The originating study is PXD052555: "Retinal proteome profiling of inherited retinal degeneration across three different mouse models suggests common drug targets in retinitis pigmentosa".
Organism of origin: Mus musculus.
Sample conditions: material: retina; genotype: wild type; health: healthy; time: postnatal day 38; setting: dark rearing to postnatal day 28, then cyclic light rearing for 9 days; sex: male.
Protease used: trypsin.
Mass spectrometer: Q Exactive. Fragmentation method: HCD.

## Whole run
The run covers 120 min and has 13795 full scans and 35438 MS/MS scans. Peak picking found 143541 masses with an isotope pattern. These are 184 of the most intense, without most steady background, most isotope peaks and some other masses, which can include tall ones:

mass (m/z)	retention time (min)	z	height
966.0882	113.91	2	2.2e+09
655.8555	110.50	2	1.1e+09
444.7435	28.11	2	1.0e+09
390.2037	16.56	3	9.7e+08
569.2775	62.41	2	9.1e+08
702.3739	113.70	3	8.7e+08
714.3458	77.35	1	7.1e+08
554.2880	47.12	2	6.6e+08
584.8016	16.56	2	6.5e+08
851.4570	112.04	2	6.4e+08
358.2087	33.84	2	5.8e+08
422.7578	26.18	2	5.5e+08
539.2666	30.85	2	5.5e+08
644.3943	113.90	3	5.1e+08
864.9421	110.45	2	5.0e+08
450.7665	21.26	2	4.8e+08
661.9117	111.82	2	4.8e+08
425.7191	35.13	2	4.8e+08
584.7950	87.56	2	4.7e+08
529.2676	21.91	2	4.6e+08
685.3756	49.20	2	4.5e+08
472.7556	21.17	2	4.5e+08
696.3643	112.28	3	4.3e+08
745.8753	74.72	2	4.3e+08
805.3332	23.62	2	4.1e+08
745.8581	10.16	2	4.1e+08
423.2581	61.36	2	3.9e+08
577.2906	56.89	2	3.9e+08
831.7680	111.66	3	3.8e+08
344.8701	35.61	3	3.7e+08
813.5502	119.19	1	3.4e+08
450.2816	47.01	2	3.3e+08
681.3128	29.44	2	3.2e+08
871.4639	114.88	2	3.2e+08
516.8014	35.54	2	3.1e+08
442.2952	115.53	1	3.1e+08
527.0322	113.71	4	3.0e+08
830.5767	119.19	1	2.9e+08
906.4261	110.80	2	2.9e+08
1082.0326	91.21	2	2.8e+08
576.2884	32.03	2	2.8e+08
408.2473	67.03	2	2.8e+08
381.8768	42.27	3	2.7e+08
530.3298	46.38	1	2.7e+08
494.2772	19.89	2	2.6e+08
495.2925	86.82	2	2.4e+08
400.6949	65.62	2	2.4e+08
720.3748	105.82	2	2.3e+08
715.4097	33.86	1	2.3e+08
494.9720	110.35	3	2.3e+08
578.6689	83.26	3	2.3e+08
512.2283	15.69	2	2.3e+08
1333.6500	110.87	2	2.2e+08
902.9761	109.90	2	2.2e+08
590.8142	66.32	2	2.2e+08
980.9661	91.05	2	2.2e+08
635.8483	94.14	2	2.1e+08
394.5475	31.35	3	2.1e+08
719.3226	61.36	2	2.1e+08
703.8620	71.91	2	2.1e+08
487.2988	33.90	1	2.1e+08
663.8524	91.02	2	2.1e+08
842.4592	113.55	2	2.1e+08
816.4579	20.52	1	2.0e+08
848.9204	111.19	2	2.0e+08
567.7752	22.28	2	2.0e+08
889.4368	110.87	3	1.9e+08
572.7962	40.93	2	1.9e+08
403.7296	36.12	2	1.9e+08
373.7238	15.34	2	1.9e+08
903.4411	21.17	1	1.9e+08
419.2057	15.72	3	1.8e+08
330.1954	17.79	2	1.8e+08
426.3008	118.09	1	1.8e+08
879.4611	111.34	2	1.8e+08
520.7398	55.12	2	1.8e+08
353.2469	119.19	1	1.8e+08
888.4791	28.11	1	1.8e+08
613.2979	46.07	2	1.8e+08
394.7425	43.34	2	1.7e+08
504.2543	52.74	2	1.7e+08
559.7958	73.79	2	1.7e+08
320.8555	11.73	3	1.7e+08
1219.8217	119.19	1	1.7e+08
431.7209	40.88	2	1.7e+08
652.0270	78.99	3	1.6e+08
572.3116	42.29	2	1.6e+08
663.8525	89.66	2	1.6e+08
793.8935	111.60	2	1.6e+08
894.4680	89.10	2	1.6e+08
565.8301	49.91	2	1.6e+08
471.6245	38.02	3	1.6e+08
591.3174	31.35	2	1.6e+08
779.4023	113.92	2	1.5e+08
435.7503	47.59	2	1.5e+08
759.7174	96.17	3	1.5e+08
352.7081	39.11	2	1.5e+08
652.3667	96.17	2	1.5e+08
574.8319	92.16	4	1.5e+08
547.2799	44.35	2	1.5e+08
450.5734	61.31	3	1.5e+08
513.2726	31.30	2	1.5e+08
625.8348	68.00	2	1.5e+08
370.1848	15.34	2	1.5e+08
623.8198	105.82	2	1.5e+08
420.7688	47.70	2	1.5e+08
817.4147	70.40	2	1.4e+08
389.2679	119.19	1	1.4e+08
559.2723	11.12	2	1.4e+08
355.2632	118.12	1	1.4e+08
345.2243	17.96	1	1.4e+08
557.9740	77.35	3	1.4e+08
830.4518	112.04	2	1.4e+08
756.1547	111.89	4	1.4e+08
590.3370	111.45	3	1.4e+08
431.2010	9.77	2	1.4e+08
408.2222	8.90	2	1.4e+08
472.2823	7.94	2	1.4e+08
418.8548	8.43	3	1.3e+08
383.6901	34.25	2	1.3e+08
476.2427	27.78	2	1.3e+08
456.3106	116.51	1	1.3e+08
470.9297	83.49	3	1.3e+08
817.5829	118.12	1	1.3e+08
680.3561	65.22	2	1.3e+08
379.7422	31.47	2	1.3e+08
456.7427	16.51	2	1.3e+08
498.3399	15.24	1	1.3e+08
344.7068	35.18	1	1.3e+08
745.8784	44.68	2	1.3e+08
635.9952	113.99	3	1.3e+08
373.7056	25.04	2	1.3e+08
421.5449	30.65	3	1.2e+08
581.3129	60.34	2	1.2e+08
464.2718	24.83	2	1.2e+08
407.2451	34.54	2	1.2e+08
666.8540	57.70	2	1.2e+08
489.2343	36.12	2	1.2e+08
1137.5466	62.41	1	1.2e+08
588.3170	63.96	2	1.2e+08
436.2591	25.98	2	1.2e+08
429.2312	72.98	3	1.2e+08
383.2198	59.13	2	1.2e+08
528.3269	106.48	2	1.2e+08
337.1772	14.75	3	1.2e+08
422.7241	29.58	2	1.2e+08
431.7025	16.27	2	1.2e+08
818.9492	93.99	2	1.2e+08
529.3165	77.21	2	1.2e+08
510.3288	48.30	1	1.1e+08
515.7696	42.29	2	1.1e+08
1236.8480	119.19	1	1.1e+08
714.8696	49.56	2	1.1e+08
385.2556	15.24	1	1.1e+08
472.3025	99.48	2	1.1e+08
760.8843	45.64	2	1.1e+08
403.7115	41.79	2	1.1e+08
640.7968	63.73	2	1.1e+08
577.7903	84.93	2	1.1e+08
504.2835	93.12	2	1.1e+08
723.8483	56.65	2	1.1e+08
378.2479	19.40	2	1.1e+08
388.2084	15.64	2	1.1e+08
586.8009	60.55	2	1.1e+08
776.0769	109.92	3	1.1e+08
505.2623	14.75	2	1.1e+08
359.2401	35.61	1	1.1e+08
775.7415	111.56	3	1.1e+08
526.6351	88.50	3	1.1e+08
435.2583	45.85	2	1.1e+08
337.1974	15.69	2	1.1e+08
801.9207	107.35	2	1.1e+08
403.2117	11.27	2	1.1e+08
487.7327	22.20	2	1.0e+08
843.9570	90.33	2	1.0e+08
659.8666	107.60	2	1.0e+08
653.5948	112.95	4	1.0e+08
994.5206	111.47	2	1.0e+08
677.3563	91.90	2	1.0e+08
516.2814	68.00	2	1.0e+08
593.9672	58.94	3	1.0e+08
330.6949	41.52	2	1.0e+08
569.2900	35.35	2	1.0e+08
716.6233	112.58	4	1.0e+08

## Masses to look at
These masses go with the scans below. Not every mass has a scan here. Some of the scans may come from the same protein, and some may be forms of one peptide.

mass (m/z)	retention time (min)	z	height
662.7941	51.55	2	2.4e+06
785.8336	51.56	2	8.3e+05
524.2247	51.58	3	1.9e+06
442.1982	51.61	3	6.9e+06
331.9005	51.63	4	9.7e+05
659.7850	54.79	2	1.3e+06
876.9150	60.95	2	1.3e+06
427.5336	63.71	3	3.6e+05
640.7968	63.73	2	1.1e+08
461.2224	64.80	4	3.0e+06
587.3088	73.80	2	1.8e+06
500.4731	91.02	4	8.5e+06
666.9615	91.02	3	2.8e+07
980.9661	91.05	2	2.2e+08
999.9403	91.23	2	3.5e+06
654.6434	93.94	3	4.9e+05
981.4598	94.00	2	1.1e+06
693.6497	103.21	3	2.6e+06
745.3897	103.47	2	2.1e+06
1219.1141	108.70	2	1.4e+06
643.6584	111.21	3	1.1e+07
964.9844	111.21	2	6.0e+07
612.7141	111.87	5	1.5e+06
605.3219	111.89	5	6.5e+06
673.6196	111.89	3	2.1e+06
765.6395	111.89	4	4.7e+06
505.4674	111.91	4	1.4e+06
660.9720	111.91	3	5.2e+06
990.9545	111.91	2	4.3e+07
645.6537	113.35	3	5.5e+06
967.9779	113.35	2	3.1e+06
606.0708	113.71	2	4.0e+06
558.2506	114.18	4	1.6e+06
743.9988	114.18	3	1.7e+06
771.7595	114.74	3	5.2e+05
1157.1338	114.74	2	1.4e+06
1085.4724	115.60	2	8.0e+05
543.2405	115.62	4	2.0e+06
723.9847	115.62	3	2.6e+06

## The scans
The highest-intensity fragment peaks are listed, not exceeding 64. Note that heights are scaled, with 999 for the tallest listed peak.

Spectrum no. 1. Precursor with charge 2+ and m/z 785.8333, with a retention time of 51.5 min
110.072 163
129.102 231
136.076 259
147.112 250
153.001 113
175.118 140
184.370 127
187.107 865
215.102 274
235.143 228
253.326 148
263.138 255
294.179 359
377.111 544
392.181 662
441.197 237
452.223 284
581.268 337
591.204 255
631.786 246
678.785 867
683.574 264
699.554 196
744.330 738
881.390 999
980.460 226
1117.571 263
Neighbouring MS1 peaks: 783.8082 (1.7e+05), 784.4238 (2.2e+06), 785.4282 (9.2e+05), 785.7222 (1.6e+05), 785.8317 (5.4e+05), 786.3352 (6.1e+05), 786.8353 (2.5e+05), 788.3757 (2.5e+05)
Annotation: 110.072 [H immonium]; 136.076 [Y immonium]; 175.118 [y1+]; 187.107 [a2+]; 215.102 [b2+]; 377.111 [internal TC(+57.02)D]; 441.197 [y6++]; 452.223 [y3+]; 581.268 [y4+]; 591.204 [b5+]; 678.785 [y10++]; 744.330 [y5+]; 881.390 [y6+]; 980.460 [y7+]
First choice: DVTC(+57.02)DVHYENYR
Match probability: 99%

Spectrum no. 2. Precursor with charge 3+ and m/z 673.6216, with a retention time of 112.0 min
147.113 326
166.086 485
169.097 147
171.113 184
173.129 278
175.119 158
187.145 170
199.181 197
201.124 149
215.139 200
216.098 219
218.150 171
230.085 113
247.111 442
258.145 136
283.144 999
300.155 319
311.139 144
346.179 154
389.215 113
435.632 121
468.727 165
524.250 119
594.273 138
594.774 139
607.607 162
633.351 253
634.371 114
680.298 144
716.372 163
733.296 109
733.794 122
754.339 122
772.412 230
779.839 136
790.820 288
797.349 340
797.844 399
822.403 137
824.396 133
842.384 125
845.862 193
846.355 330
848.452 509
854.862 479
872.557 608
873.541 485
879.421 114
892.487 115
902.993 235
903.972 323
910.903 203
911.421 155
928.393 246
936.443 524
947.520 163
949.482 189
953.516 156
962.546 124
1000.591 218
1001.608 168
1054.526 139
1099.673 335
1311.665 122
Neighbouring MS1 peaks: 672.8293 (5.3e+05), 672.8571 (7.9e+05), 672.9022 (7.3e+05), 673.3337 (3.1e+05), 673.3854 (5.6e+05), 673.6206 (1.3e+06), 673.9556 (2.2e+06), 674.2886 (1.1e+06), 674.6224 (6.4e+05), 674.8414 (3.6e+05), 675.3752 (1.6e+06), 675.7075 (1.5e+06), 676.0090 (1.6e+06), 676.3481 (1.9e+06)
Annotation: 147.113 [y1+]; 201.124 [y2-NH3+]; 218.150 [y2+]; 283.144 [a2+]; 311.139 [b2+]; 389.215 [y4+]; 680.298 [y14++]; 797.349 [y16++]; 797.844 [y16++ M+1]; 845.862 [y17-H2O++]; 846.355 [y17-NH3++]; 854.862 [y17++]; 928.393 [y18++]; 949.482 [y10+]
First choice: YFDSFGDLSSASAIMGNAK, carrying a calcium ion in place of two protons (+37.947 Da) at an undetermined site
Match probability: 90%

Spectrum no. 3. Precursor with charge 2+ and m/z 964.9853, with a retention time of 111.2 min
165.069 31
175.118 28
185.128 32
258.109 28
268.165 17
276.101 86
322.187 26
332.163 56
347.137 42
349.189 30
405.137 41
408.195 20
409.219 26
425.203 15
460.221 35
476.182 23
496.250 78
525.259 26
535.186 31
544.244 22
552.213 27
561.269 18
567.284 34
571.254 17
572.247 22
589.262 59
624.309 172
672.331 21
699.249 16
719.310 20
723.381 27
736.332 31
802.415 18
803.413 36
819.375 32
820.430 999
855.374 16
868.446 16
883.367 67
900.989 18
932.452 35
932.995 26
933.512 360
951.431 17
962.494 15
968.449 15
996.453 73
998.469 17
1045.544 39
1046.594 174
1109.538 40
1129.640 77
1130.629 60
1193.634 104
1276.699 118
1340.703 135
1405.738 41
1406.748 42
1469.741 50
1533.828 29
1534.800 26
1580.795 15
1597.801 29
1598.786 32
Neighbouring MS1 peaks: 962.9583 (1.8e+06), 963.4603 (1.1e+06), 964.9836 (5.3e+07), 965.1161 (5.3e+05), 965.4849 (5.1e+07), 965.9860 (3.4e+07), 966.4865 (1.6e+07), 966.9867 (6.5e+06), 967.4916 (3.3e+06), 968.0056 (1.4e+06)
Annotation: 175.118 [y1+]; 185.128 [b2+]; 258.109 [internal QE]; 268.165 [b3-CH4SO+]; 276.101 [internal M(+15.99)Q]; 322.187 [y2+]; 332.163 [b3+]; 347.137 [internal AM(+15.99)Q]; 408.195 [internal FM(+15.99)I]; 409.219 [y3+]; 460.221 [b4+]; 476.182 [internal AM(+15.99)QE]; 496.250 [y4+]; 552.213 [internal M(+15.99)QEF]; 561.269 [a5+]; 567.284 [y5+]; 571.254 [b5-H2O+]; 589.262 [b5+]; 624.309 [y6+]; 672.331 [b6-CH4SO+]; 719.310 [b6-NH3+]; 723.381 [y7+]; 736.332 [b6+]; 802.415 [y8-H2O+]; 820.430 [y8+]; 855.374 [a7+]; 883.367 [b7+]; 932.452 [b8-CH4SO+]; 933.512 [y9+]; 996.453 [b8+]; 1045.544 [b9-CH4SO+]; 1046.594 [y10+]; 1109.538 [b9+]; 1129.640 [y11-CH4SO+]; 1193.634 [y11+]; 1276.699 [y12-CH4SO+]; 1340.703 [y12+]; 1405.738 [y13-CH4SO+]; 1406.748 [y13-CH4SO+ M+1]; 1469.741 [y13+]; 1597.801 [y14+]
First choice: LAM(+15.99)QEFM(+15.99)ILPVGASSFR
Match probability: 99%

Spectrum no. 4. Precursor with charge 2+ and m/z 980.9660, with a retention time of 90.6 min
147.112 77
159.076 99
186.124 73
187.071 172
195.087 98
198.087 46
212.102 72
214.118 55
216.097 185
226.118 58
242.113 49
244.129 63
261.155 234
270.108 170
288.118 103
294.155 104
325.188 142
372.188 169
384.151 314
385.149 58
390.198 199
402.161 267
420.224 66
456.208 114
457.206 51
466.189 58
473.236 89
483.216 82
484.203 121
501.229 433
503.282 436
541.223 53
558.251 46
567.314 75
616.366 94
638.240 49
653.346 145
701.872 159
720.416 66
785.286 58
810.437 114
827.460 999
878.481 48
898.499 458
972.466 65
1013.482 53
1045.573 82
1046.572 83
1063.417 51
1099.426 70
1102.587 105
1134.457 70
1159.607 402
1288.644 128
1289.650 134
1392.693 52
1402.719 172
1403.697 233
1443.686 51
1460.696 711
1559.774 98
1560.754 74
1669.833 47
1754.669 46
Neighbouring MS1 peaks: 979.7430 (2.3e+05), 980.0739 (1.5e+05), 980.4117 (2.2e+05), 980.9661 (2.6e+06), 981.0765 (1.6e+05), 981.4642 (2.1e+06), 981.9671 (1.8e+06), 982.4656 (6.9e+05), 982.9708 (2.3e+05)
Annotation: 147.112 [y1+]; 159.076 [a2+]; 186.124 [internal NV-CO]; 187.071 [b2+]; 198.087 [internal TN-H2O]; 212.102 [internal PN]; 214.118 [internal NV]; 216.097 [internal TN]; 244.129 [y2-NH3+]; 261.155 [y2+]; 270.108 [b3-H2O+]; 288.118 [b3+]; 325.188 [internal PNI]; 372.188 [y3-H2O+]; 384.151 [b4-H2O+]; 390.198 [y3+]; 402.161 [b4+]; 473.236 [a5+]; 483.216 [b5-H2O+]; 484.203 [b5-NH3+]; 501.229 [b5+]; 503.282 [y4+]; 541.223 [b6-NH3+]; 558.251 [b6+]; 567.314 [internal PNILE]; 616.366 [y5+]; 785.286 [b8-NH3+]; 810.437 [y7-NH3+]; 827.460 [y7+]; 898.499 [y8+]; 1045.573 [y9+]; 1046.572 [y9+ M+1]; 1102.587 [y10+]; 1134.457 [b12+]; 1159.607 [y11+]; 1288.644 [y12+]; 1289.650 [y12+ M+1]; 1460.696 [y14+]; 1559.774 [y15+]
First choice: DATNVGDEGGFAPNILENK
Match probability: 99%

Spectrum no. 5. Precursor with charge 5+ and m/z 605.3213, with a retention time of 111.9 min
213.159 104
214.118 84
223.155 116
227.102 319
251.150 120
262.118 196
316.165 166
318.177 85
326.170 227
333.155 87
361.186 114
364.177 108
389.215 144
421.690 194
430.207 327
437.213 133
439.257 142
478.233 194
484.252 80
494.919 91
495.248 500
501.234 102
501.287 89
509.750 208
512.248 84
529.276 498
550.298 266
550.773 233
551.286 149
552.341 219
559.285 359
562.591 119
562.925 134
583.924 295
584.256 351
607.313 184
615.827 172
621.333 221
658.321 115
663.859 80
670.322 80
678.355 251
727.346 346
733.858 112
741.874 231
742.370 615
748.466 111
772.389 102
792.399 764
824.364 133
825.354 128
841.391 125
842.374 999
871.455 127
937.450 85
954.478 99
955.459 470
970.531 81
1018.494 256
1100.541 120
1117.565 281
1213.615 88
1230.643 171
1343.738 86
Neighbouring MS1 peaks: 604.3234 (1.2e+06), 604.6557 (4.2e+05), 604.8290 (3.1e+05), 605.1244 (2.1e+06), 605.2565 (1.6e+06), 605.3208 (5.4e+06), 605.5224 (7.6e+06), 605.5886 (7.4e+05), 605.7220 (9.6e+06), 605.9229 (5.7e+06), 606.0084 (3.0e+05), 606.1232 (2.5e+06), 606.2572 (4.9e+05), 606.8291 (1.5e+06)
Annotation: 213.159 [internal VI]; 214.118 [internal NV]; 223.155 [a2+]; 227.102 [internal PE]; 251.150 [b2+]; 262.118 [internal FN]; 316.165 [internal PAF]; 318.177 [y3+]; 326.170 [internal PEV]; 333.155 [internal AFN]; 361.186 [internal FNV]; 364.177 [y8++]; 389.215 [y4+]; 421.690 [y9++]; 430.207 [internal PAFN]; 437.213 [b4+]; 439.257 [internal PEVI]; 478.233 [y10++]; 495.248 [y15+++]; 501.234 [b10-NH3++]; 509.750 [b10++]; 529.276 [internal PAFNV]; 550.298 [b5+]; 550.773 [b11-NH3++]; 552.341 [internal PEVIL]; 559.285 [b11++]; 607.313 [b12-NH3++]; 615.827 [b12++]; 621.333 [b6+]; 658.321 [y13++]; 663.859 [b13-NH3++]; 670.322 [y7+]; 678.355 [b7+]; 727.346 [y8+]; 733.858 [y15-NH3++]; 742.370 [y15++]; 792.399 [b8+]; 824.364 [y9-H2O+]; 825.354 [y9-NH3+]; 842.374 [y9+]; 937.450 [y10-H2O+]; 955.459 [y10+]; 1018.494 [b10+]; 1100.541 [b11-NH3+]; 1117.565 [b11+]; 1213.615 [b12-NH3+]; 1230.643 [b12+]; 1343.738 [b13+]
First choice: HIADLAGNPEVILPVPAFNVIN(+0.98)GGSHAGNK
Match probability: 99%

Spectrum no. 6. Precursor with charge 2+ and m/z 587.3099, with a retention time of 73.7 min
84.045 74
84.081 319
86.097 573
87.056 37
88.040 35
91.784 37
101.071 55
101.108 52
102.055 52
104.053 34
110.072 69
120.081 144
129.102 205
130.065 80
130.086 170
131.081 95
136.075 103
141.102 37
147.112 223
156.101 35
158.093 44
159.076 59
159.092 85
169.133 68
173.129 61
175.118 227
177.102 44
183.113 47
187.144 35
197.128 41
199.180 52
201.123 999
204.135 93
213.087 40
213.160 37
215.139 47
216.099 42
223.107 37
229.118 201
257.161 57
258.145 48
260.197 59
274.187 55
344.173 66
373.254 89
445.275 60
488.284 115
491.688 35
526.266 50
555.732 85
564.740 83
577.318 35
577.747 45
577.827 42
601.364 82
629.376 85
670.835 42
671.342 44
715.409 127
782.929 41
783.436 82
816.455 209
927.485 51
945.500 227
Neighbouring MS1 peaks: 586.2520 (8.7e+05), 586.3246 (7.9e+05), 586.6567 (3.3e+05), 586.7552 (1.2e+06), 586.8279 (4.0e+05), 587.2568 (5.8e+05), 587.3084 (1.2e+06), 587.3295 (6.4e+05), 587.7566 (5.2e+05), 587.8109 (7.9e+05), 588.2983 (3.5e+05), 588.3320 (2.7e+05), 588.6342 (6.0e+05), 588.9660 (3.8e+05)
Annotation: 84.045 [E-H2O immonium]; 86.097 [L/I immonium]; 87.056 [N immonium]; 88.040 [a1+]; 102.055 [E immonium]; 158.093 [y1-NH3+]; 175.118 [y1+]; 201.123 [a2+]; 216.099 [internal TN]; 229.118 [b2+]; 257.161 [y2-NH3+]; 274.187 [y2+]; 373.254 [y3+]; 488.284 [y4+]; 601.364 [y5+]; 715.409 [y6+]; 816.455 [y7+]; 927.485 [y8-H2O+]; 945.500 [y8+]
First choice: DIETNLDVVR
Match probability: 99%

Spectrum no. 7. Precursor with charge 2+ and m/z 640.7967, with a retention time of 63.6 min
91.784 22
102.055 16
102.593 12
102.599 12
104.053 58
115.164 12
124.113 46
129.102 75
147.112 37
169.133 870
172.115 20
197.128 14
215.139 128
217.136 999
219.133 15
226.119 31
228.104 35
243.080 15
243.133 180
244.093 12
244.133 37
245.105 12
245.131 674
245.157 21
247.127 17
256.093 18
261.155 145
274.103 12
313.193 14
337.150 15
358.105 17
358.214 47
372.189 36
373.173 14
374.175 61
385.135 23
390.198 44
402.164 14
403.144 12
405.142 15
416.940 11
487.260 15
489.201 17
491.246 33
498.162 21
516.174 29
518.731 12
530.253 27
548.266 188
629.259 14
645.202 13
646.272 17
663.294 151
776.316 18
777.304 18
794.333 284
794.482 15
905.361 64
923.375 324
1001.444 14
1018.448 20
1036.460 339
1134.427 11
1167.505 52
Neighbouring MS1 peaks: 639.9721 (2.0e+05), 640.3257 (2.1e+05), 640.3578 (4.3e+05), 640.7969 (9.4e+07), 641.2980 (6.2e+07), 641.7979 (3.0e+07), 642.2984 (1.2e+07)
Annotation: 102.055 [E immonium]; 104.053 [M immonium]; 129.102 [y1-H2O+]; 147.112 [y1+]; 215.139 [internal IE-CO]; 217.136 [a2+]; 243.133 [internal IE]; 244.093 [internal EN]; 245.131 [b2+]; 256.093 [internal DGT-H2O]; 261.155 [y2+]; 274.103 [internal DGT]; 358.214 [b3+]; 372.189 [y3-H2O+]; 373.173 [y3-NH3+]; 374.175 [internal MIE]; 390.198 [y3+]; 402.164 [internal GTEN]; 403.144 [internal DGTE]; 405.142 [internal MDGT]; 487.260 [b4+]; 489.201 [internal IEMD]; 491.246 [y4+]; 518.731 [y9++]; 530.253 [y5-H2O+]; 548.266 [y5+]; 646.272 [y6-NH3+]; 663.294 [y6+]; 776.316 [y7-H2O+]; 777.304 [y7-NH3+]; 794.333 [y7+]; 905.361 [y8-H2O+]; 923.375 [y8+]; 1018.448 [y9-H2O+]; 1036.460 [y9+]; 1167.505 [y10+]
First choice: LMIEMDGTENK
Match probability: 99%

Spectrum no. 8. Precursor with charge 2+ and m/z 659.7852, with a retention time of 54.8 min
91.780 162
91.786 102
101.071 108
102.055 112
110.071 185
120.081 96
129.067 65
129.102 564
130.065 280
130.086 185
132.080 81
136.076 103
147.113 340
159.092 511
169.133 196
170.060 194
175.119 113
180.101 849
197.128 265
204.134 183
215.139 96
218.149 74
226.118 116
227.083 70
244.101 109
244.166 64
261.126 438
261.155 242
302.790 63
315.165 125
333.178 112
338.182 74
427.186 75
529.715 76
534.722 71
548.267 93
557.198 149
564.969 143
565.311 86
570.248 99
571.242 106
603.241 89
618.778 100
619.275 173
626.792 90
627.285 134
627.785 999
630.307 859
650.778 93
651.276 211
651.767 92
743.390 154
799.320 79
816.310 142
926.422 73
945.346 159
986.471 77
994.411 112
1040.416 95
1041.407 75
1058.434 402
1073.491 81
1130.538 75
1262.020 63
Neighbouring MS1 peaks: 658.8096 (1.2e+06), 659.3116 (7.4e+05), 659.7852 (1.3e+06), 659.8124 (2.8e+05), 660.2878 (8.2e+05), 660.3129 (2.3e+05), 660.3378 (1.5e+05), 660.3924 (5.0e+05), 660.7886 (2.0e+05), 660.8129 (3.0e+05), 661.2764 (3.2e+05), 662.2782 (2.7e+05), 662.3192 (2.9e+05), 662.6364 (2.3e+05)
Annotation: 102.055 [E immonium]; 129.102 [y1-H2O+]; 130.086 [y1-NH3+]; 147.113 [y1+]; 197.128 [b2-CH4SO+]; 261.126 [b2+]; 261.155 [y2+]; 570.248 [y5+]; 571.242 [y10-CH4SO++]; 603.241 [y10++]; 627.785 [parent-CH4SO++]; 650.778 [parent-H2O++]; 651.276 [parent-NH3++]; 816.310 [y7+]; 945.346 [y8+]; 994.411 [b9-CH4SO+]; 1041.407 [y9-NH3+]
First choice: LM(+15.99)IEMDGTENK, carrying a sodium ion in place of a proton (+21.982 Da) at an undetermined site
Match probability: 90%

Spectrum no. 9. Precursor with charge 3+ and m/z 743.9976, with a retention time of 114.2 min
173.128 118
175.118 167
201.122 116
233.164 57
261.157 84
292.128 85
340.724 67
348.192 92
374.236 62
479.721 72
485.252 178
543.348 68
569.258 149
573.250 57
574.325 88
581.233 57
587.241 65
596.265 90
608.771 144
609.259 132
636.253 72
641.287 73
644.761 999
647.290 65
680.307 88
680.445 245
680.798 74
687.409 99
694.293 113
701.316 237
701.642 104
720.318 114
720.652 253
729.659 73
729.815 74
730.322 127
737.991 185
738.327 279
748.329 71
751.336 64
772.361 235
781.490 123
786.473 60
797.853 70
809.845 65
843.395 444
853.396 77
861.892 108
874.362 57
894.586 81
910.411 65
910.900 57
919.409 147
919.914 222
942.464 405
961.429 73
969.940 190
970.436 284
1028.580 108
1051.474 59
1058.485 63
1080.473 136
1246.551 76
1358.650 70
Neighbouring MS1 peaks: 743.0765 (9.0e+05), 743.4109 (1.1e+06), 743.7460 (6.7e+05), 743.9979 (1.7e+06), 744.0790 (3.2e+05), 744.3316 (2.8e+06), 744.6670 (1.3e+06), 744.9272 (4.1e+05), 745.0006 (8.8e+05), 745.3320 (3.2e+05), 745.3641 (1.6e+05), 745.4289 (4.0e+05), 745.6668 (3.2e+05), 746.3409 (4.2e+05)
Annotation: 175.118 [y1+]; 292.128 [b3+]; 485.252 [y3+]; 636.253 [b6+]; 701.316 [y5+]; 720.318 [y19+++]; 720.652 [y19+++ M+1]; 737.991 [parent-H2O+++]; 738.327 [parent-NH3+++]; 748.329 [y13++]; 772.361 [y6+]; 797.853 [y14++]; 843.395 [y7+]; 853.396 [y15-NH3++]; 861.892 [y15++]; 910.411 [y16-H2O++]; 910.900 [y16-NH3++]; 919.409 [y16++]; 919.914 [y16++ M+1]; 942.464 [y8+]; 961.429 [y17-NH3++]; 969.940 [y17++]; 970.436 [y17++ M+1]; 1051.474 [y18++]
First choice: AGYTDQVVIGMDVAASEFYR and a calcium ion in place of two protons (+37.947 Da), position not fixed by the fragments
Match probability: 90%

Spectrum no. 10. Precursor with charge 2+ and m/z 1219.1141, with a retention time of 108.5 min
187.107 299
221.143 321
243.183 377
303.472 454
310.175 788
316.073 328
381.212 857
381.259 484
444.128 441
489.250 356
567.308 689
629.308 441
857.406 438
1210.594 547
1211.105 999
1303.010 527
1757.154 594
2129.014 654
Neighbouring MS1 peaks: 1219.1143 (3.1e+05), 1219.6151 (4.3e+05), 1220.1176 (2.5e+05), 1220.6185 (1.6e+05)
Annotation: 187.107 [b2+]; 310.175 [y2+]; 381.212 [y3+]; 567.308 [y5+]; 1210.594 [parent-NH3++]; 1211.105 [parent-NH3++ M+1]
First choice: SVTEQGAELSNEERNLLSVAYK
Match probability: 60%

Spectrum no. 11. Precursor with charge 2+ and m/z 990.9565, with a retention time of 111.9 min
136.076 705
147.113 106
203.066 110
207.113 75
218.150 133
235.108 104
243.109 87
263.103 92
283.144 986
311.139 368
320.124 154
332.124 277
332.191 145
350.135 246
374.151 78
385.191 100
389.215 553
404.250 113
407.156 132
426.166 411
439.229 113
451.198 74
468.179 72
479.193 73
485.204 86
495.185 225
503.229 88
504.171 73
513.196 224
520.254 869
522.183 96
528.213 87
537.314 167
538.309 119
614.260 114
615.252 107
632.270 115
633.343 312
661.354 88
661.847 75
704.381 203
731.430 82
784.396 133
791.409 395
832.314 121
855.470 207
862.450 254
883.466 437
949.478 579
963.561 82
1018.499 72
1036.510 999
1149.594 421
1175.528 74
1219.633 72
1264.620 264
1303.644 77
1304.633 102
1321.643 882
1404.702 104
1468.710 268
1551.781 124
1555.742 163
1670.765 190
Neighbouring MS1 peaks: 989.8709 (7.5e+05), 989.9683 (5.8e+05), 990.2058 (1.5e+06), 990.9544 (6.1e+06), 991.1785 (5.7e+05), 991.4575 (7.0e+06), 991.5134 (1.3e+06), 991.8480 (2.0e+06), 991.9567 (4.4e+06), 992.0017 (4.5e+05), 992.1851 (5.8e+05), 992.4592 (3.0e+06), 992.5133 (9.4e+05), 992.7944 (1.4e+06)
Relative to scan 2, this peptide measures about 37.94 Da lighter. Shared peaks include that scan's b2+, y1+, y2+, y4+ and y10+.
Annotation: 136.076 [Y immonium]; 147.113 [y1+]; 203.066 [internal DS]; 207.113 [internal SF-CO]; 218.150 [y2+]; 235.108 [internal SF]; 243.109 [internal GNA]; 263.103 [internal FD]; 283.144 [a2+]; 311.139 [b2+]; 320.124 [internal FGD]; 332.124 [internal FDS-H2O]; 332.191 [y3+]; 350.135 [internal FDS]; 374.151 [internal MGNA]; 389.215 [y4+]; 407.156 [internal DSFG]; 426.166 [b3+]; 485.204 [a4+]; 495.185 [b4-H2O+]; 503.229 [y5-NH3+]; 513.196 [b4+]; 520.254 [y5+]; 633.343 [y6+]; 704.381 [y7+]; 791.409 [y8+]; 832.314 [b7+]; 862.450 [y9+]; 949.478 [y10+]; 1018.499 [y11-H2O+]; 1036.510 [y11+]; 1149.594 [y12+]; 1264.620 [y13+]; 1321.643 [y14+]; 1468.710 [y15+]; 1555.742 [y16+]; 1670.765 [y17+]
First choice: YFDSFGDLSSASAIMGNAK
Match probability: 99%

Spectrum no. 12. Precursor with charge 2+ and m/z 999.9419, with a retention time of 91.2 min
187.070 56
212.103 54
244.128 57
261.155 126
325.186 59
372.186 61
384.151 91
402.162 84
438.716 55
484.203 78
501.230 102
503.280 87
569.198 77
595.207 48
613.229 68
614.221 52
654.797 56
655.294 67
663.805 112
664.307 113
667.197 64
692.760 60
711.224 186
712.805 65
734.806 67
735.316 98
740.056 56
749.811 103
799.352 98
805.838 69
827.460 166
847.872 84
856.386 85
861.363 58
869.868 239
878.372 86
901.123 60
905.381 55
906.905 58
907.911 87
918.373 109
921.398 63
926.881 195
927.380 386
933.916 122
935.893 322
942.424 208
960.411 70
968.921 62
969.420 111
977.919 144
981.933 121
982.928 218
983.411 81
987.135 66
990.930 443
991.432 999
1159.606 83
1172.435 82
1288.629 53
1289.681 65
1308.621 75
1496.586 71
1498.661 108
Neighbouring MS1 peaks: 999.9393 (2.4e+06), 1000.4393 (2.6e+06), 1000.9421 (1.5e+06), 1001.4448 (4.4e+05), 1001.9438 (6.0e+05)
Compared with scan 4, the neutral mass is about 37.95 Da heavier. Shared peaks include that scan's b2+, b4+, b5+, y2+, y4+, y7+, y11+ and y12+. Moved by the same mass: that scan's y14+ to 1498.661.
Annotation: 187.070 [b2+]; 212.103 [internal PN]; 244.128 [y2-NH3+]; 261.155 [y2+]; 325.186 [internal PNI]; 372.186 [y3-H2O+]; 384.151 [b4-H2O+]; 402.162 [b4+]; 484.203 [b5-NH3+]; 501.230 [b5+]; 503.280 [y4+]; 711.224 [b7+]; 712.805 [y13-NH3++]; 799.352 [y15++]; 827.460 [y7+]; 847.872 [y16-NH3++]; 856.386 [y16++]; 906.905 [y17++]; 933.916 [y18-NH3++]; 942.424 [y18++]; 990.930 [parent-H2O++]; 991.432 [parent-NH3++]; 1159.606 [y11+]; 1172.435 [b12+]; 1288.629 [y12+]; 1496.586 [b15+]; 1498.661 [y14+]
First choice: DATNVGDEGGFAPNILENK plus a potassium ion in place of a proton (+37.956 Da), site not determined
Match probability: 90%

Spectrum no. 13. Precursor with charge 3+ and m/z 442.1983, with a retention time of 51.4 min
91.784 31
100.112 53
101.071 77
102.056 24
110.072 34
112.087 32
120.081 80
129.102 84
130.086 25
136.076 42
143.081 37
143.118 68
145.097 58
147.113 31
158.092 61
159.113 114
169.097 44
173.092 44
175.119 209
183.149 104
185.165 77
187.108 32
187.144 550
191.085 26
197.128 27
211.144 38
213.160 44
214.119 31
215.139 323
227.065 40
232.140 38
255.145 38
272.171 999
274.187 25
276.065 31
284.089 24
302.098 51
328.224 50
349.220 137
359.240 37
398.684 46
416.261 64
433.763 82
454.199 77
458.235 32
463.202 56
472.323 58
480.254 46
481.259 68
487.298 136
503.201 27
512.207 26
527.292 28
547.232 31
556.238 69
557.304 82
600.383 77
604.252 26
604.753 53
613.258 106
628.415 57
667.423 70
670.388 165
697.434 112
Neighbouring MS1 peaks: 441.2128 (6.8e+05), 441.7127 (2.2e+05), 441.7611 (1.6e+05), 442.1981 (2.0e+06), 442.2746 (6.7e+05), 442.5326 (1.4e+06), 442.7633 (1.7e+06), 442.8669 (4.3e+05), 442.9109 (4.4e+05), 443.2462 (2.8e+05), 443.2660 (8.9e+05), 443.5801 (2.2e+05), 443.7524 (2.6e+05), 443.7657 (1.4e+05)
Annotation: 102.056 [E immonium]; 112.087 [R-NH3 immonium]; 158.092 [y1-NH3+]; 175.119 [y1+]; 214.119 [b2+]; 232.140 [y2+]; 398.684 [y8++]; 416.261 [y4+]; 454.199 [y9-H2O++]; 463.202 [y9++]; 547.232 [y11-H2O++]; 556.238 [y11++]; 604.252 [y12-H2O++]; 613.258 [y12++]
First choice: VNADEVGGEALGR, carrying a calcium ion in place of two protons (+37.947 Da) at an undetermined site
Match probability: 90%

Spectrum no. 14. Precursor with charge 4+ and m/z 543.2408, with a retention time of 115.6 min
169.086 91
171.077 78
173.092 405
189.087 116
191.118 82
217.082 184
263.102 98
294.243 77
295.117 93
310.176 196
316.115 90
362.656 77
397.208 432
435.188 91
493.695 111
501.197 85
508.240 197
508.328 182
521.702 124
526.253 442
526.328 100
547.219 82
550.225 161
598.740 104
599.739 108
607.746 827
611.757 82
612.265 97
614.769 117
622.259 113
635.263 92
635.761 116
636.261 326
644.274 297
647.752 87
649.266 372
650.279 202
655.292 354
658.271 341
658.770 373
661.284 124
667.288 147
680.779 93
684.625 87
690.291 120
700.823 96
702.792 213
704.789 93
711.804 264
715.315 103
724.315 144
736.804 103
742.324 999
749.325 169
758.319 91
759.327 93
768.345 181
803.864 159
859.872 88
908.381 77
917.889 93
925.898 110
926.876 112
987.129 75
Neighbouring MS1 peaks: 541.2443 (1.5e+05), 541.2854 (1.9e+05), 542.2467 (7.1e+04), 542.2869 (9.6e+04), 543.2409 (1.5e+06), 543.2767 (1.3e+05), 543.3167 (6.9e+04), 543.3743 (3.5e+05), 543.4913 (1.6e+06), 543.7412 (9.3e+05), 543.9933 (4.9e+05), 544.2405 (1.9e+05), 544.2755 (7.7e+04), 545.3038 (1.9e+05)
Annotation: 173.092 [b2+]; 189.087 [internal DT-CO]; 217.082 [internal DT]; 263.102 [internal FD]; 310.176 [y2+]; 316.115 [internal DEA]; 362.656 [y6-H2O++]; 397.208 [y3+]; 435.188 [b4+]; 508.240 [y4-H2O+]; 526.253 [y4+]; 635.263 [b6+]; 655.292 [y5+]; 702.792 [y12-H2O++]; 711.804 [y12++]; 724.315 [y6-H2O+]; 742.324 [y6+]; 759.327 [y13-H2O++]; 768.345 [y13++]; 803.864 [y14++]; 859.872 [y15-NH3++]; 925.898 [y16++]
First choice: TAFDEAIAELDTLSEESYK and a calcium ion in place of two protons (+37.947 Da), position not fixed by the fragments
Match probability: 90%

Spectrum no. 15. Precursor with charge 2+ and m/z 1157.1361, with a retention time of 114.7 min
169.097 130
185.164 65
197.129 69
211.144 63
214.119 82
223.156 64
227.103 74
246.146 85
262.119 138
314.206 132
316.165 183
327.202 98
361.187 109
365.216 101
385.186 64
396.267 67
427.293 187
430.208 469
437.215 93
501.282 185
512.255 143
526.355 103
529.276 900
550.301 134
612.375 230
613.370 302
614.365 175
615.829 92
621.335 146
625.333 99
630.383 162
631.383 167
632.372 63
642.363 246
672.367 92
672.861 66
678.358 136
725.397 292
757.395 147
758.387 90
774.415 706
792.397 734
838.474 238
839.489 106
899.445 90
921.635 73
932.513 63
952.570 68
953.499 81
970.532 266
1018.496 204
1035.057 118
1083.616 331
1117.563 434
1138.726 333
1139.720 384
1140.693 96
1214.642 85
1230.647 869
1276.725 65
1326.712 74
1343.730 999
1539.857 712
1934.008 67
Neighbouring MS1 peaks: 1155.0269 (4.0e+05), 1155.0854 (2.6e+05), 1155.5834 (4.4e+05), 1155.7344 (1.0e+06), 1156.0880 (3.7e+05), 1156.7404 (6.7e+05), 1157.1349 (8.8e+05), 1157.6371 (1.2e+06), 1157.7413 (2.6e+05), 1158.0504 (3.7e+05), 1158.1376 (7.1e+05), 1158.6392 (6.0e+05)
Relative to scan 5, the neutral mass is about 709.31 Da lighter. The peaks in common include that scan's b6+, b7+, b8+, b10+, b11+, b12+, b12++ and b13+. Shifted by that mass: scan 5's y10+ to 246.146 (y2+ here).
Annotation: 169.097 [internal PA]; 197.129 [internal PV]; 211.144 [internal LP]; 214.119 [internal NV]; 223.156 [a2+]; 227.103 [internal PE]; 246.146 [y2+]; 262.119 [internal FN]; 316.165 [internal PAF]; 327.202 [y3-H2O+]; 361.187 [internal FNV]; 365.216 [internal PVPA]; 430.208 [internal PAFN]; 437.215 [b4+]; 529.276 [internal PAFNV]; 550.301 [b5+]; 615.829 [b12++]; 621.335 [b6+]; 642.363 [internal PAFNVI]; 672.367 [b13++]; 678.358 [b7+]; 757.395 [y7-NH3+]; 774.415 [y7+]; 792.397 [b8+]; 953.499 [y9-NH3+]; 970.532 [y9+]; 1018.496 [b10+]; 1083.616 [y10+]; 1117.563 [b11+]; 1230.647 [b12+]; 1326.712 [b13-NH3+]; 1343.730 [b13+]; 1539.857 [b15+]
First choice: HIADLAGNPEVILPVPAFNVIN
Match probability: 99%

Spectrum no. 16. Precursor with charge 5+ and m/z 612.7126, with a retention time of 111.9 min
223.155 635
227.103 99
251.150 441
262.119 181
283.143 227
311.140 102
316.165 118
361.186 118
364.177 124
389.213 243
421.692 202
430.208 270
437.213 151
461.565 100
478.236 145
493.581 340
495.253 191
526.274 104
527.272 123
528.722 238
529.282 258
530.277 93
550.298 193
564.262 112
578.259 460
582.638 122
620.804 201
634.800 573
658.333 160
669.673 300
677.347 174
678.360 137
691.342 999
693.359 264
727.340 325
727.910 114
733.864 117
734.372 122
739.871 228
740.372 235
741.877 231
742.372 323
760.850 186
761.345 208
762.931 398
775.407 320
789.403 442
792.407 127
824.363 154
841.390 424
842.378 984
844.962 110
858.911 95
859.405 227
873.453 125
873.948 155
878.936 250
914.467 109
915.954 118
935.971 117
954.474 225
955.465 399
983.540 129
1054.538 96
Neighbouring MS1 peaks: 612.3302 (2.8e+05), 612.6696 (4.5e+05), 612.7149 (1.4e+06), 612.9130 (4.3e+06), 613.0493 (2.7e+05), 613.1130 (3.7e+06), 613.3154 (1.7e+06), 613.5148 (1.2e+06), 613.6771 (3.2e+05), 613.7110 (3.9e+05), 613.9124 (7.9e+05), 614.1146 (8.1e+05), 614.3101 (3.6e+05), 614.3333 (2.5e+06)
Compared with scan 5, the neutral mass is about 36.96 Da heavier. The peaks in common include scan 5's b2+, b4+, b5+, b7+, b8+, y4+, y8+ and y8++.
Annotation: 223.155 [a2+]; 251.150 [b2+]; 262.119 [internal FN]; 316.165 [internal PAF]; 361.186 [internal FNV]; 364.177 [y8++]; 389.213 [y4+]; 430.208 [internal PAFN]; 437.213 [b4+]; 526.274 [y5+]; 527.272 [y11++]; 528.722 [b10++]; 550.298 [b5+]; 578.259 [b11++]; 634.800 [b12++]; 678.360 [b7+]; 691.342 [b13++]; 727.340 [y8+]; 739.871 [b14++]; 740.372 [b14++ M+1]; 741.877 [y15++]; 742.372 [y15++ M+1]; 789.403 [b15++]; 792.407 [b8+]; 824.363 [y9-NH3+]; 841.390 [y9+]; 873.453 [b17++]; 873.948 [b17++ M+1]; 954.474 [y10+]
First choice: HIADLAGNPEVILPVPAFNVINGGSHAGNK + a calcium ion in place of two protons (+37.947 Da) (site open)
Match probability: 90%

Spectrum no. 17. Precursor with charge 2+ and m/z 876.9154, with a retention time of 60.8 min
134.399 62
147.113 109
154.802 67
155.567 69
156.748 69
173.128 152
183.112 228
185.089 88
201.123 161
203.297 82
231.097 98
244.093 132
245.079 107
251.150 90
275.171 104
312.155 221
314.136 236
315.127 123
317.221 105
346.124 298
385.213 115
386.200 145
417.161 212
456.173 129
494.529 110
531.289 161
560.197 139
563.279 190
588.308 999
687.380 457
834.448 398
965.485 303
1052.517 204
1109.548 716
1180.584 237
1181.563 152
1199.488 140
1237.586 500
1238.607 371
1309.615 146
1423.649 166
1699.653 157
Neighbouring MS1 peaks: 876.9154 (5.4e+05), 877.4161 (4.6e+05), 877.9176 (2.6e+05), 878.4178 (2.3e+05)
Annotation: 147.113 [y1+]; 173.128 [a2+]; 183.112 [b2-H2O+]; 201.123 [b2+]; 231.097 [internal TE]; 244.093 [internal DAG]; 275.171 [y2+]; 312.155 [b3-H2O+]; 315.127 [internal DAGA]; 346.124 [internal TED]; 386.200 [y3-NH3+]; 417.161 [internal TEDA]; 531.289 [y5+]; 588.308 [y6+]; 687.380 [y7+]; 834.448 [y8+]; 965.485 [y9+]; 1052.517 [y10+]; 1109.548 [y11+]; 1180.584 [y12+]; 1237.586 [y13+]; 1423.649 [y15+]
First choice: VTEDAGAGSMFVGGAQQK
Match probability: 99%

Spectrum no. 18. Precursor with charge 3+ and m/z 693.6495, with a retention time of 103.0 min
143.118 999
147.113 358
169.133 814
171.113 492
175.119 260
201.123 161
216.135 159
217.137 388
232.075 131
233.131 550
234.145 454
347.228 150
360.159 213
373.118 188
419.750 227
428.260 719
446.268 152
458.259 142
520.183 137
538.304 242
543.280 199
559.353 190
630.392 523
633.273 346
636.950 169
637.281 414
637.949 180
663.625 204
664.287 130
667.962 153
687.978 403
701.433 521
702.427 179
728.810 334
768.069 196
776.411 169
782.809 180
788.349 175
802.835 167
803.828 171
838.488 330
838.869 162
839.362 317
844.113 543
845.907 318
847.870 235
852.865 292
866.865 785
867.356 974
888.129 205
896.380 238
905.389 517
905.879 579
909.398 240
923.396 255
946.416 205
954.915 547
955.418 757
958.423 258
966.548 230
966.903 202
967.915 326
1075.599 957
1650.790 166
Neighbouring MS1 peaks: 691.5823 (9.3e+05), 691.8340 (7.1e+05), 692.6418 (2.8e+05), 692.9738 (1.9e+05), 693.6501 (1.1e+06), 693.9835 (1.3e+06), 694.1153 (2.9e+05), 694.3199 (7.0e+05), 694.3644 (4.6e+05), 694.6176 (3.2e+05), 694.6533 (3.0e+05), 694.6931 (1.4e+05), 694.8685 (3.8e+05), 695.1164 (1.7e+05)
Annotation: 143.118 [a2+]; 147.113 [y1+]; 171.113 [b2+]; 216.135 [y2-H2O+]; 234.145 [y2+]; 347.228 [y3+]; 458.259 [y4-H2O+]; 636.950 [y16+++]; 687.978 [parent-NH3+++]; 838.869 [y14-H2O++]; 839.362 [y14-NH3++]; 847.870 [y14++]; 896.380 [y15-H2O++]; 905.389 [y15++]; 954.915 [y16++]; 955.418 [y16++ M+1]
First choice: GIVDQSQQAYQEAFEISK, carrying a calcium ion in place of two protons (+37.947 Da) at an undetermined site
Match probability: 40%

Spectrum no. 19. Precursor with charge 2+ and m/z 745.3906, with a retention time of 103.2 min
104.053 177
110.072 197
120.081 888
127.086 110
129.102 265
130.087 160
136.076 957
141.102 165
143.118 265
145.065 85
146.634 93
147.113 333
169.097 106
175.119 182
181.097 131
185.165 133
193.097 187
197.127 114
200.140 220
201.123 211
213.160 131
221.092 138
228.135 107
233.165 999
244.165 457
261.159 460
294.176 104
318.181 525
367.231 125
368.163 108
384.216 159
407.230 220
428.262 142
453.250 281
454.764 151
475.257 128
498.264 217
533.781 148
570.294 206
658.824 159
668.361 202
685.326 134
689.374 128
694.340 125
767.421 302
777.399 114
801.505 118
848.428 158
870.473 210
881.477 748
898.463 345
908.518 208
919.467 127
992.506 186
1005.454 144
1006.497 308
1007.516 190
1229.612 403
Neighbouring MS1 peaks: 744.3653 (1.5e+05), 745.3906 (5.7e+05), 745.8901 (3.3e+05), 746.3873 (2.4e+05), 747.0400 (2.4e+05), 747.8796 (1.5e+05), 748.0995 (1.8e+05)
Annotation: 120.081 [F immonium]; 129.102 [y1-H2O+]; 130.087 [y1-NH3+]; 136.076 [Y immonium]; 147.113 [y1+]; 193.097 [internal GY-CO]; 221.092 [internal GY]; 233.165 [a2+]; 244.165 [y2+]; 261.159 [b2+]; 318.181 [b3+]; 368.163 [internal FGY]; 407.230 [y3+]; 475.257 [internal PTIY]; 570.294 [y4+]; 881.477 [y7+]; 992.506 [y8-NH3+]; 1229.612 [y10+]
First choice: LFGYQPTIYYPK
Match probability: 99%

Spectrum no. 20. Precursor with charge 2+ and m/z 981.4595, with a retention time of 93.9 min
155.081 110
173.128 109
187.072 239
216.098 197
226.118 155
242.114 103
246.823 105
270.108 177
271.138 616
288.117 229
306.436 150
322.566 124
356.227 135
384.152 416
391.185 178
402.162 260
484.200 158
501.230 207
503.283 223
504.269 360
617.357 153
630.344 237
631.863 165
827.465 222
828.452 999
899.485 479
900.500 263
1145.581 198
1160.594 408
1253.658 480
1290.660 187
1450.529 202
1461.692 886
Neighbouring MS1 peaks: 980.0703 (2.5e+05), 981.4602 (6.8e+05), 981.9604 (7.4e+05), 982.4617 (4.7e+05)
Compared with scan 4, this peptide measures about 0.99 Da heavier. Recurring here: scan 4's b2+, b3+, b4+ and b5+. Moved by the same mass: that scan's y3+ to 391.185, y4+ to 504.269, y5+ to 617.357, y7+ to 828.452, y8+ to 899.485.
Annotation: 187.072 [b2+]; 216.098 [internal TN]; 270.108 [b3-H2O+]; 271.138 [internal NVG]; 288.117 [b3+]; 384.152 [b4-H2O+]; 391.185 [y3+]; 402.162 [b4+]; 484.200 [b5-NH3+]; 501.230 [b5+]; 504.269 [y4+]; 617.357 [y5+]; 828.452 [y7+]; 899.485 [y8+]; 1160.594 [y11+]; 1461.692 [y14+]
First choice: DATNVGDEGGFAPNILEN(+0.98)K
Match probability: 95%

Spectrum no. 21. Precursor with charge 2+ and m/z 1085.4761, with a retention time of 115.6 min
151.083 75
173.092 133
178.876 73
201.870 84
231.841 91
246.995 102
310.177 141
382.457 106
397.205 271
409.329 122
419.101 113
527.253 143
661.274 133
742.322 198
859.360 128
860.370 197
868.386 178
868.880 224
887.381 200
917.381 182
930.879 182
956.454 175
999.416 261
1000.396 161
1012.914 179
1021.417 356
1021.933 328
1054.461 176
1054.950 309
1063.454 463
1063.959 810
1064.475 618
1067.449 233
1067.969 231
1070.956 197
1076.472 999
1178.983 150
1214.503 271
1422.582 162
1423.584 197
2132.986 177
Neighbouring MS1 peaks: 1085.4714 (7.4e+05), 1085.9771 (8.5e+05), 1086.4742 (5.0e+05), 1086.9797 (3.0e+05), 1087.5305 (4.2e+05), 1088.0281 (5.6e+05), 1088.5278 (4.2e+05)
Annotation: 173.092 [b2+]; 310.177 [y2+]; 397.205 [y3+]; 742.322 [y6+]; 868.386 [y15++]; 868.880 [y15++ M+1]; 917.381 [y16-NH3++]; 956.454 [y8+]; 999.416 [y17++]; 1054.461 [y9-NH3+]; 1076.472 [parent-H2O++]; 1214.503 [b11+]; 1422.582 [y12+]; 1423.584 [y12+ M+1]
First choice: TAFDEAIAELDTLSEESYK with a potassium ion in place of a proton (+37.956 Da) (unlocalised)
Match probability: 40%

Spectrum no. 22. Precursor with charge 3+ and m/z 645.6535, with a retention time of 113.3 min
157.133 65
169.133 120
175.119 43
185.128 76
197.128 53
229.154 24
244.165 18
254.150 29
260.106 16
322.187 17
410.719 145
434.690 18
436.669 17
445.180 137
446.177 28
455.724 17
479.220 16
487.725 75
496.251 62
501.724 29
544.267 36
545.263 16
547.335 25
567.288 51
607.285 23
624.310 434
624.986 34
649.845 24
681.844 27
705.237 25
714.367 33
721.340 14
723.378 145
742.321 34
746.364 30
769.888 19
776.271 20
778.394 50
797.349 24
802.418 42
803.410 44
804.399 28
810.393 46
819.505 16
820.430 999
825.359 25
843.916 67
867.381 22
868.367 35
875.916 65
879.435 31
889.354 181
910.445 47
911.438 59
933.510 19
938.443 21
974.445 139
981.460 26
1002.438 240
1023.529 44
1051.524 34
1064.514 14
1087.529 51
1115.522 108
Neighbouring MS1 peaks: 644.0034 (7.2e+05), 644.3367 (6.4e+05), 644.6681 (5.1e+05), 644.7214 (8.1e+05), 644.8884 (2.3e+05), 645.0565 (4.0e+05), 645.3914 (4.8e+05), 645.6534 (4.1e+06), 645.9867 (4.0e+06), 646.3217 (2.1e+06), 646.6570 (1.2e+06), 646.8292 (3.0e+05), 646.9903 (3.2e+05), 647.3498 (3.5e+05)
Relative to scan 3, this peptide measures about 5.98 Da heavier. Shared peaks include that scan's y1+, y2+, y4+, y5+, y6+, y7+, y8+ and y9+. Shifted by that mass: scan 3's b6+ to 742.321, b7+ to 889.354, b8+ to 1002.438, b9+ to 1115.522.
Annotation: 157.133 [a2+]; 169.133 [internal PV-CO]; 175.119 [y1+]; 185.128 [b2+]; 197.128 [internal PV]; 254.150 [internal PVG]; 260.106 [internal MQ]; 322.187 [y2+]; 410.719 [y8++]; 479.220 [y4-NH3+]; 496.251 [y4+]; 567.288 [y5+]; 607.285 [y6-NH3+]; 624.310 [y6+]; 714.367 [y13-CH4SO++]; 723.378 [y7+]; 742.321 [b6+]; 746.364 [y13++]; 778.394 [y14-CH4SO++]; 802.418 [y8-H2O+]; 803.410 [y8-NH3+]; 810.393 [y14++]; 820.430 [y8+]; 825.359 [b7-CH4SO+]; 843.916 [y15-CH4SO++]; 875.916 [y15++]; 879.435 [y16-CH4SO++]; 889.354 [b7+]; 911.438 [y16++]; 933.510 [y9+]; 938.443 [b8-CH4SO+]; 974.445 [a8+]; 1002.438 [b8+]; 1051.524 [b9-CH4SO+]; 1087.529 [a9+]; 1115.522 [b9+]
First choice: LAMQEFM(+15.99)ILPVGASSFR, carrying a sodium ion in place of a proton (+21.982 Da) at an undetermined site
Match probability: 90%

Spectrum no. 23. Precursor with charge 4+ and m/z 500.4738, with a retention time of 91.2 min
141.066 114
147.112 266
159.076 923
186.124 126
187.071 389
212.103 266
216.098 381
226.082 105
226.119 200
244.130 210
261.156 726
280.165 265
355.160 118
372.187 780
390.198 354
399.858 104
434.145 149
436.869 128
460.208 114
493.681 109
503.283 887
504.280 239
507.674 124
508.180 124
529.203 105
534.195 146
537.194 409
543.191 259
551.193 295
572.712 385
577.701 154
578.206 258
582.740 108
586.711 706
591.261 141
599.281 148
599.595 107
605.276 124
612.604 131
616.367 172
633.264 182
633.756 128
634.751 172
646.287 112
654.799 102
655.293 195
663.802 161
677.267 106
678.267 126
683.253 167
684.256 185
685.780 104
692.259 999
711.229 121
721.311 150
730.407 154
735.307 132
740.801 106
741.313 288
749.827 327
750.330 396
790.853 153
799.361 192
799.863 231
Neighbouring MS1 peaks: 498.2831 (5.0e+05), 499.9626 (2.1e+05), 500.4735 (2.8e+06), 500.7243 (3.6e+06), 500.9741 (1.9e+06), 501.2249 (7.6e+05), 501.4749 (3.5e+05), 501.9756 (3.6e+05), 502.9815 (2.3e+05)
Against scan 4, the neutral mass is about 37.95 Da heavier. Shared peaks include scan 4's b2+, y1+, y2+, y3+, y4+ and y5+.
Annotation: 147.112 [y1+]; 159.076 [a2+]; 187.071 [b2+]; 244.130 [y2-NH3+]; 261.156 [y2+]; 372.187 [y3-H2O+]; 390.198 [y3+]; 503.283 [y4+]; 616.367 [y5+]; 711.229 [b7+]; 721.311 [y13++]; 730.407 [y6+]; 741.313 [y14-NH3++]; 749.827 [y14++]; 750.330 [y14++ M+1]; 790.853 [y15-NH3++]; 799.361 [y15++]; 799.863 [y15++ M+1]
First choice: DATNVGDEGGFAPNILENK, carrying a calcium ion in place of two protons (+37.947 Da) at an undetermined site
Match probability: 90%

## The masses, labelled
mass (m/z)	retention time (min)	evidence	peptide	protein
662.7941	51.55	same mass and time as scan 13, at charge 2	VNADEVGGEALGR plus a calcium ion in place of two protons (+37.947 Da), site not determined	Hbb-bs
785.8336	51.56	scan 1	DVTC(+57.02)DVHYENYR	Septin5
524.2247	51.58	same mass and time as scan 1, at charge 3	DVTC(+57.02)DVHYENYR	Septin5
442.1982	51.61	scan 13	VNADEVGGEALGR with a calcium ion in place of two protons (+37.947 Da); the site is not settled	Hbb-bs
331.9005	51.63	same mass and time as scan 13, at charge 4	VNADEVGGEALGR and a calcium ion in place of two protons (+37.947 Da), position not fixed by the fragments	Hbb-bs
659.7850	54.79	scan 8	LM(+15.99)IEMDGTENK + a sodium ion in place of a proton (+21.982 Da) (site open)	Eno1
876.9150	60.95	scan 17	VTEDAGAGSMFVGGAQQK	Abca4
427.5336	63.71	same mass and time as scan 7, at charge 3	LMIEMDGTENK	Eno1
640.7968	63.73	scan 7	LMIEMDGTENK	Eno1
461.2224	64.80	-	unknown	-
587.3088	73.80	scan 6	DIETNLDVVR	Abca4
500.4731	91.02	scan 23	DATNVGDEGGFAPNILENK plus a calcium ion in place of two protons (+37.947 Da), site not determined	Eno1
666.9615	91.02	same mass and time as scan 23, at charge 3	DATNVGDEGGFAPNILENK, carrying a calcium ion in place of two protons (+37.947 Da) at an undetermined site	Eno1
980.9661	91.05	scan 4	DATNVGDEGGFAPNILENK	Eno1
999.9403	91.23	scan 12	DATNVGDEGGFAPNILENK with a potassium ion in place of a proton (+37.956 Da) (unlocalised)	Eno1
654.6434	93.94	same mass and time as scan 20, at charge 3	DATNVGDEGGFAPNILEN(+0.98)K	Eno1
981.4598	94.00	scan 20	DATNVGDEGGFAPNILEN(+0.98)K	Eno1
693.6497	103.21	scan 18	GIVDQSQQAYQEAFEISK with a calcium ion in place of two protons (+37.947 Da) (unlocalised) (only a guess)	Ywhaz, if the peptide is right
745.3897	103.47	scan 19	LFGYQPTIYYPK	Naxe
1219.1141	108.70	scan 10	SVTEQGAELSNEERNLLSVAYK (uncertain)	Ywhaz, if the peptide is right
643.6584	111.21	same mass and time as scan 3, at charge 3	LAM(+15.99)QEFM(+15.99)ILPVGASSFR	Eno1
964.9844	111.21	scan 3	LAM(+15.99)QEFM(+15.99)ILPVGASSFR	Eno1
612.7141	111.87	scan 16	HIADLAGNPEVILPVPAFNVINGGSHAGNK + a calcium ion in place of two protons (+37.947 Da) (site open)	Eno1
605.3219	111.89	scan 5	HIADLAGNPEVILPVPAFNVIN(+0.98)GGSHAGNK	Eno1
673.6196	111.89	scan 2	YFDSFGDLSSASAIMGNAK with a calcium ion in place of two protons (+37.947 Da); the site is not settled	Hbb-bs
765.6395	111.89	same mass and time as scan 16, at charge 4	HIADLAGNPEVILPVPAFNVINGGSHAGNK + a calcium ion in place of two protons (+37.947 Da) (site open)	Eno1
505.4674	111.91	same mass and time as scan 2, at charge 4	YFDSFGDLSSASAIMGNAK and a calcium ion in place of two protons (+37.947 Da), position not fixed by the fragments	Hbb-bs
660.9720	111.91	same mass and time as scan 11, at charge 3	YFDSFGDLSSASAIMGNAK	Hbb-bs
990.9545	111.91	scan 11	YFDSFGDLSSASAIMGNAK	Hbb-bs
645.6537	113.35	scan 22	LAMQEFM(+15.99)ILPVGASSFR + a sodium ion in place of a proton (+21.982 Da) (site open)	Eno1
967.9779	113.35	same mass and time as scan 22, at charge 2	LAMQEFM(+15.99)ILPVGASSFR, carrying a sodium ion in place of a proton (+21.982 Da) at an undetermined site	Eno1
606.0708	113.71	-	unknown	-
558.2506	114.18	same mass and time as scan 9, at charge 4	AGYTDQVVIGMDVAASEFYR plus a calcium ion in place of two protons (+37.947 Da), site not determined	Eno1
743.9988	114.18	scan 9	AGYTDQVVIGMDVAASEFYR and a calcium ion in place of two protons (+37.947 Da), position not fixed by the fragments	Eno1
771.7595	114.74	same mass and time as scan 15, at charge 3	HIADLAGNPEVILPVPAFNVIN	Eno1
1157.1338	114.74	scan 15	HIADLAGNPEVILPVPAFNVIN	Eno1
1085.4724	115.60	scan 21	TAFDEAIAELDTLSEESYK with a potassium ion in place of a proton (+37.956 Da) (unlocalised) (only a guess)	Ywhaz, if the peptide is right
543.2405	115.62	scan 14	TAFDEAIAELDTLSEESYK, carrying a calcium ion in place of two protons (+37.947 Da) at an undetermined site	Ywhaz
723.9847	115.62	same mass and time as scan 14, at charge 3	TAFDEAIAELDTLSEESYK and a calcium ion in place of two protons (+37.947 Da), position not fixed by the fragments	Ywhaz

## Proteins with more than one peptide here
- Scans 2, 11 and 13: 2 peptides of Beta-globin (Hbb-bs, A8DUK4). These scans cover residues 19-31 and 42-60 of its 147 residues.
- Scans 3, 4, 5, 7, 8, 9, 12, 15, 16, 20, 22 and 23: 6 peptides of Alpha-enolase (Eno1, P17182). These scans cover residues 93-103, 133-179, 203-221 and 234-253 of its 434 residues.
- Scans 6 and 17: 2 peptides of Retinal-specific phospholipid-transporting ATPase ABCA4 (Abca4, O35600). These scans cover residues 993-1002 and 1276-1293 of its 2310 residues.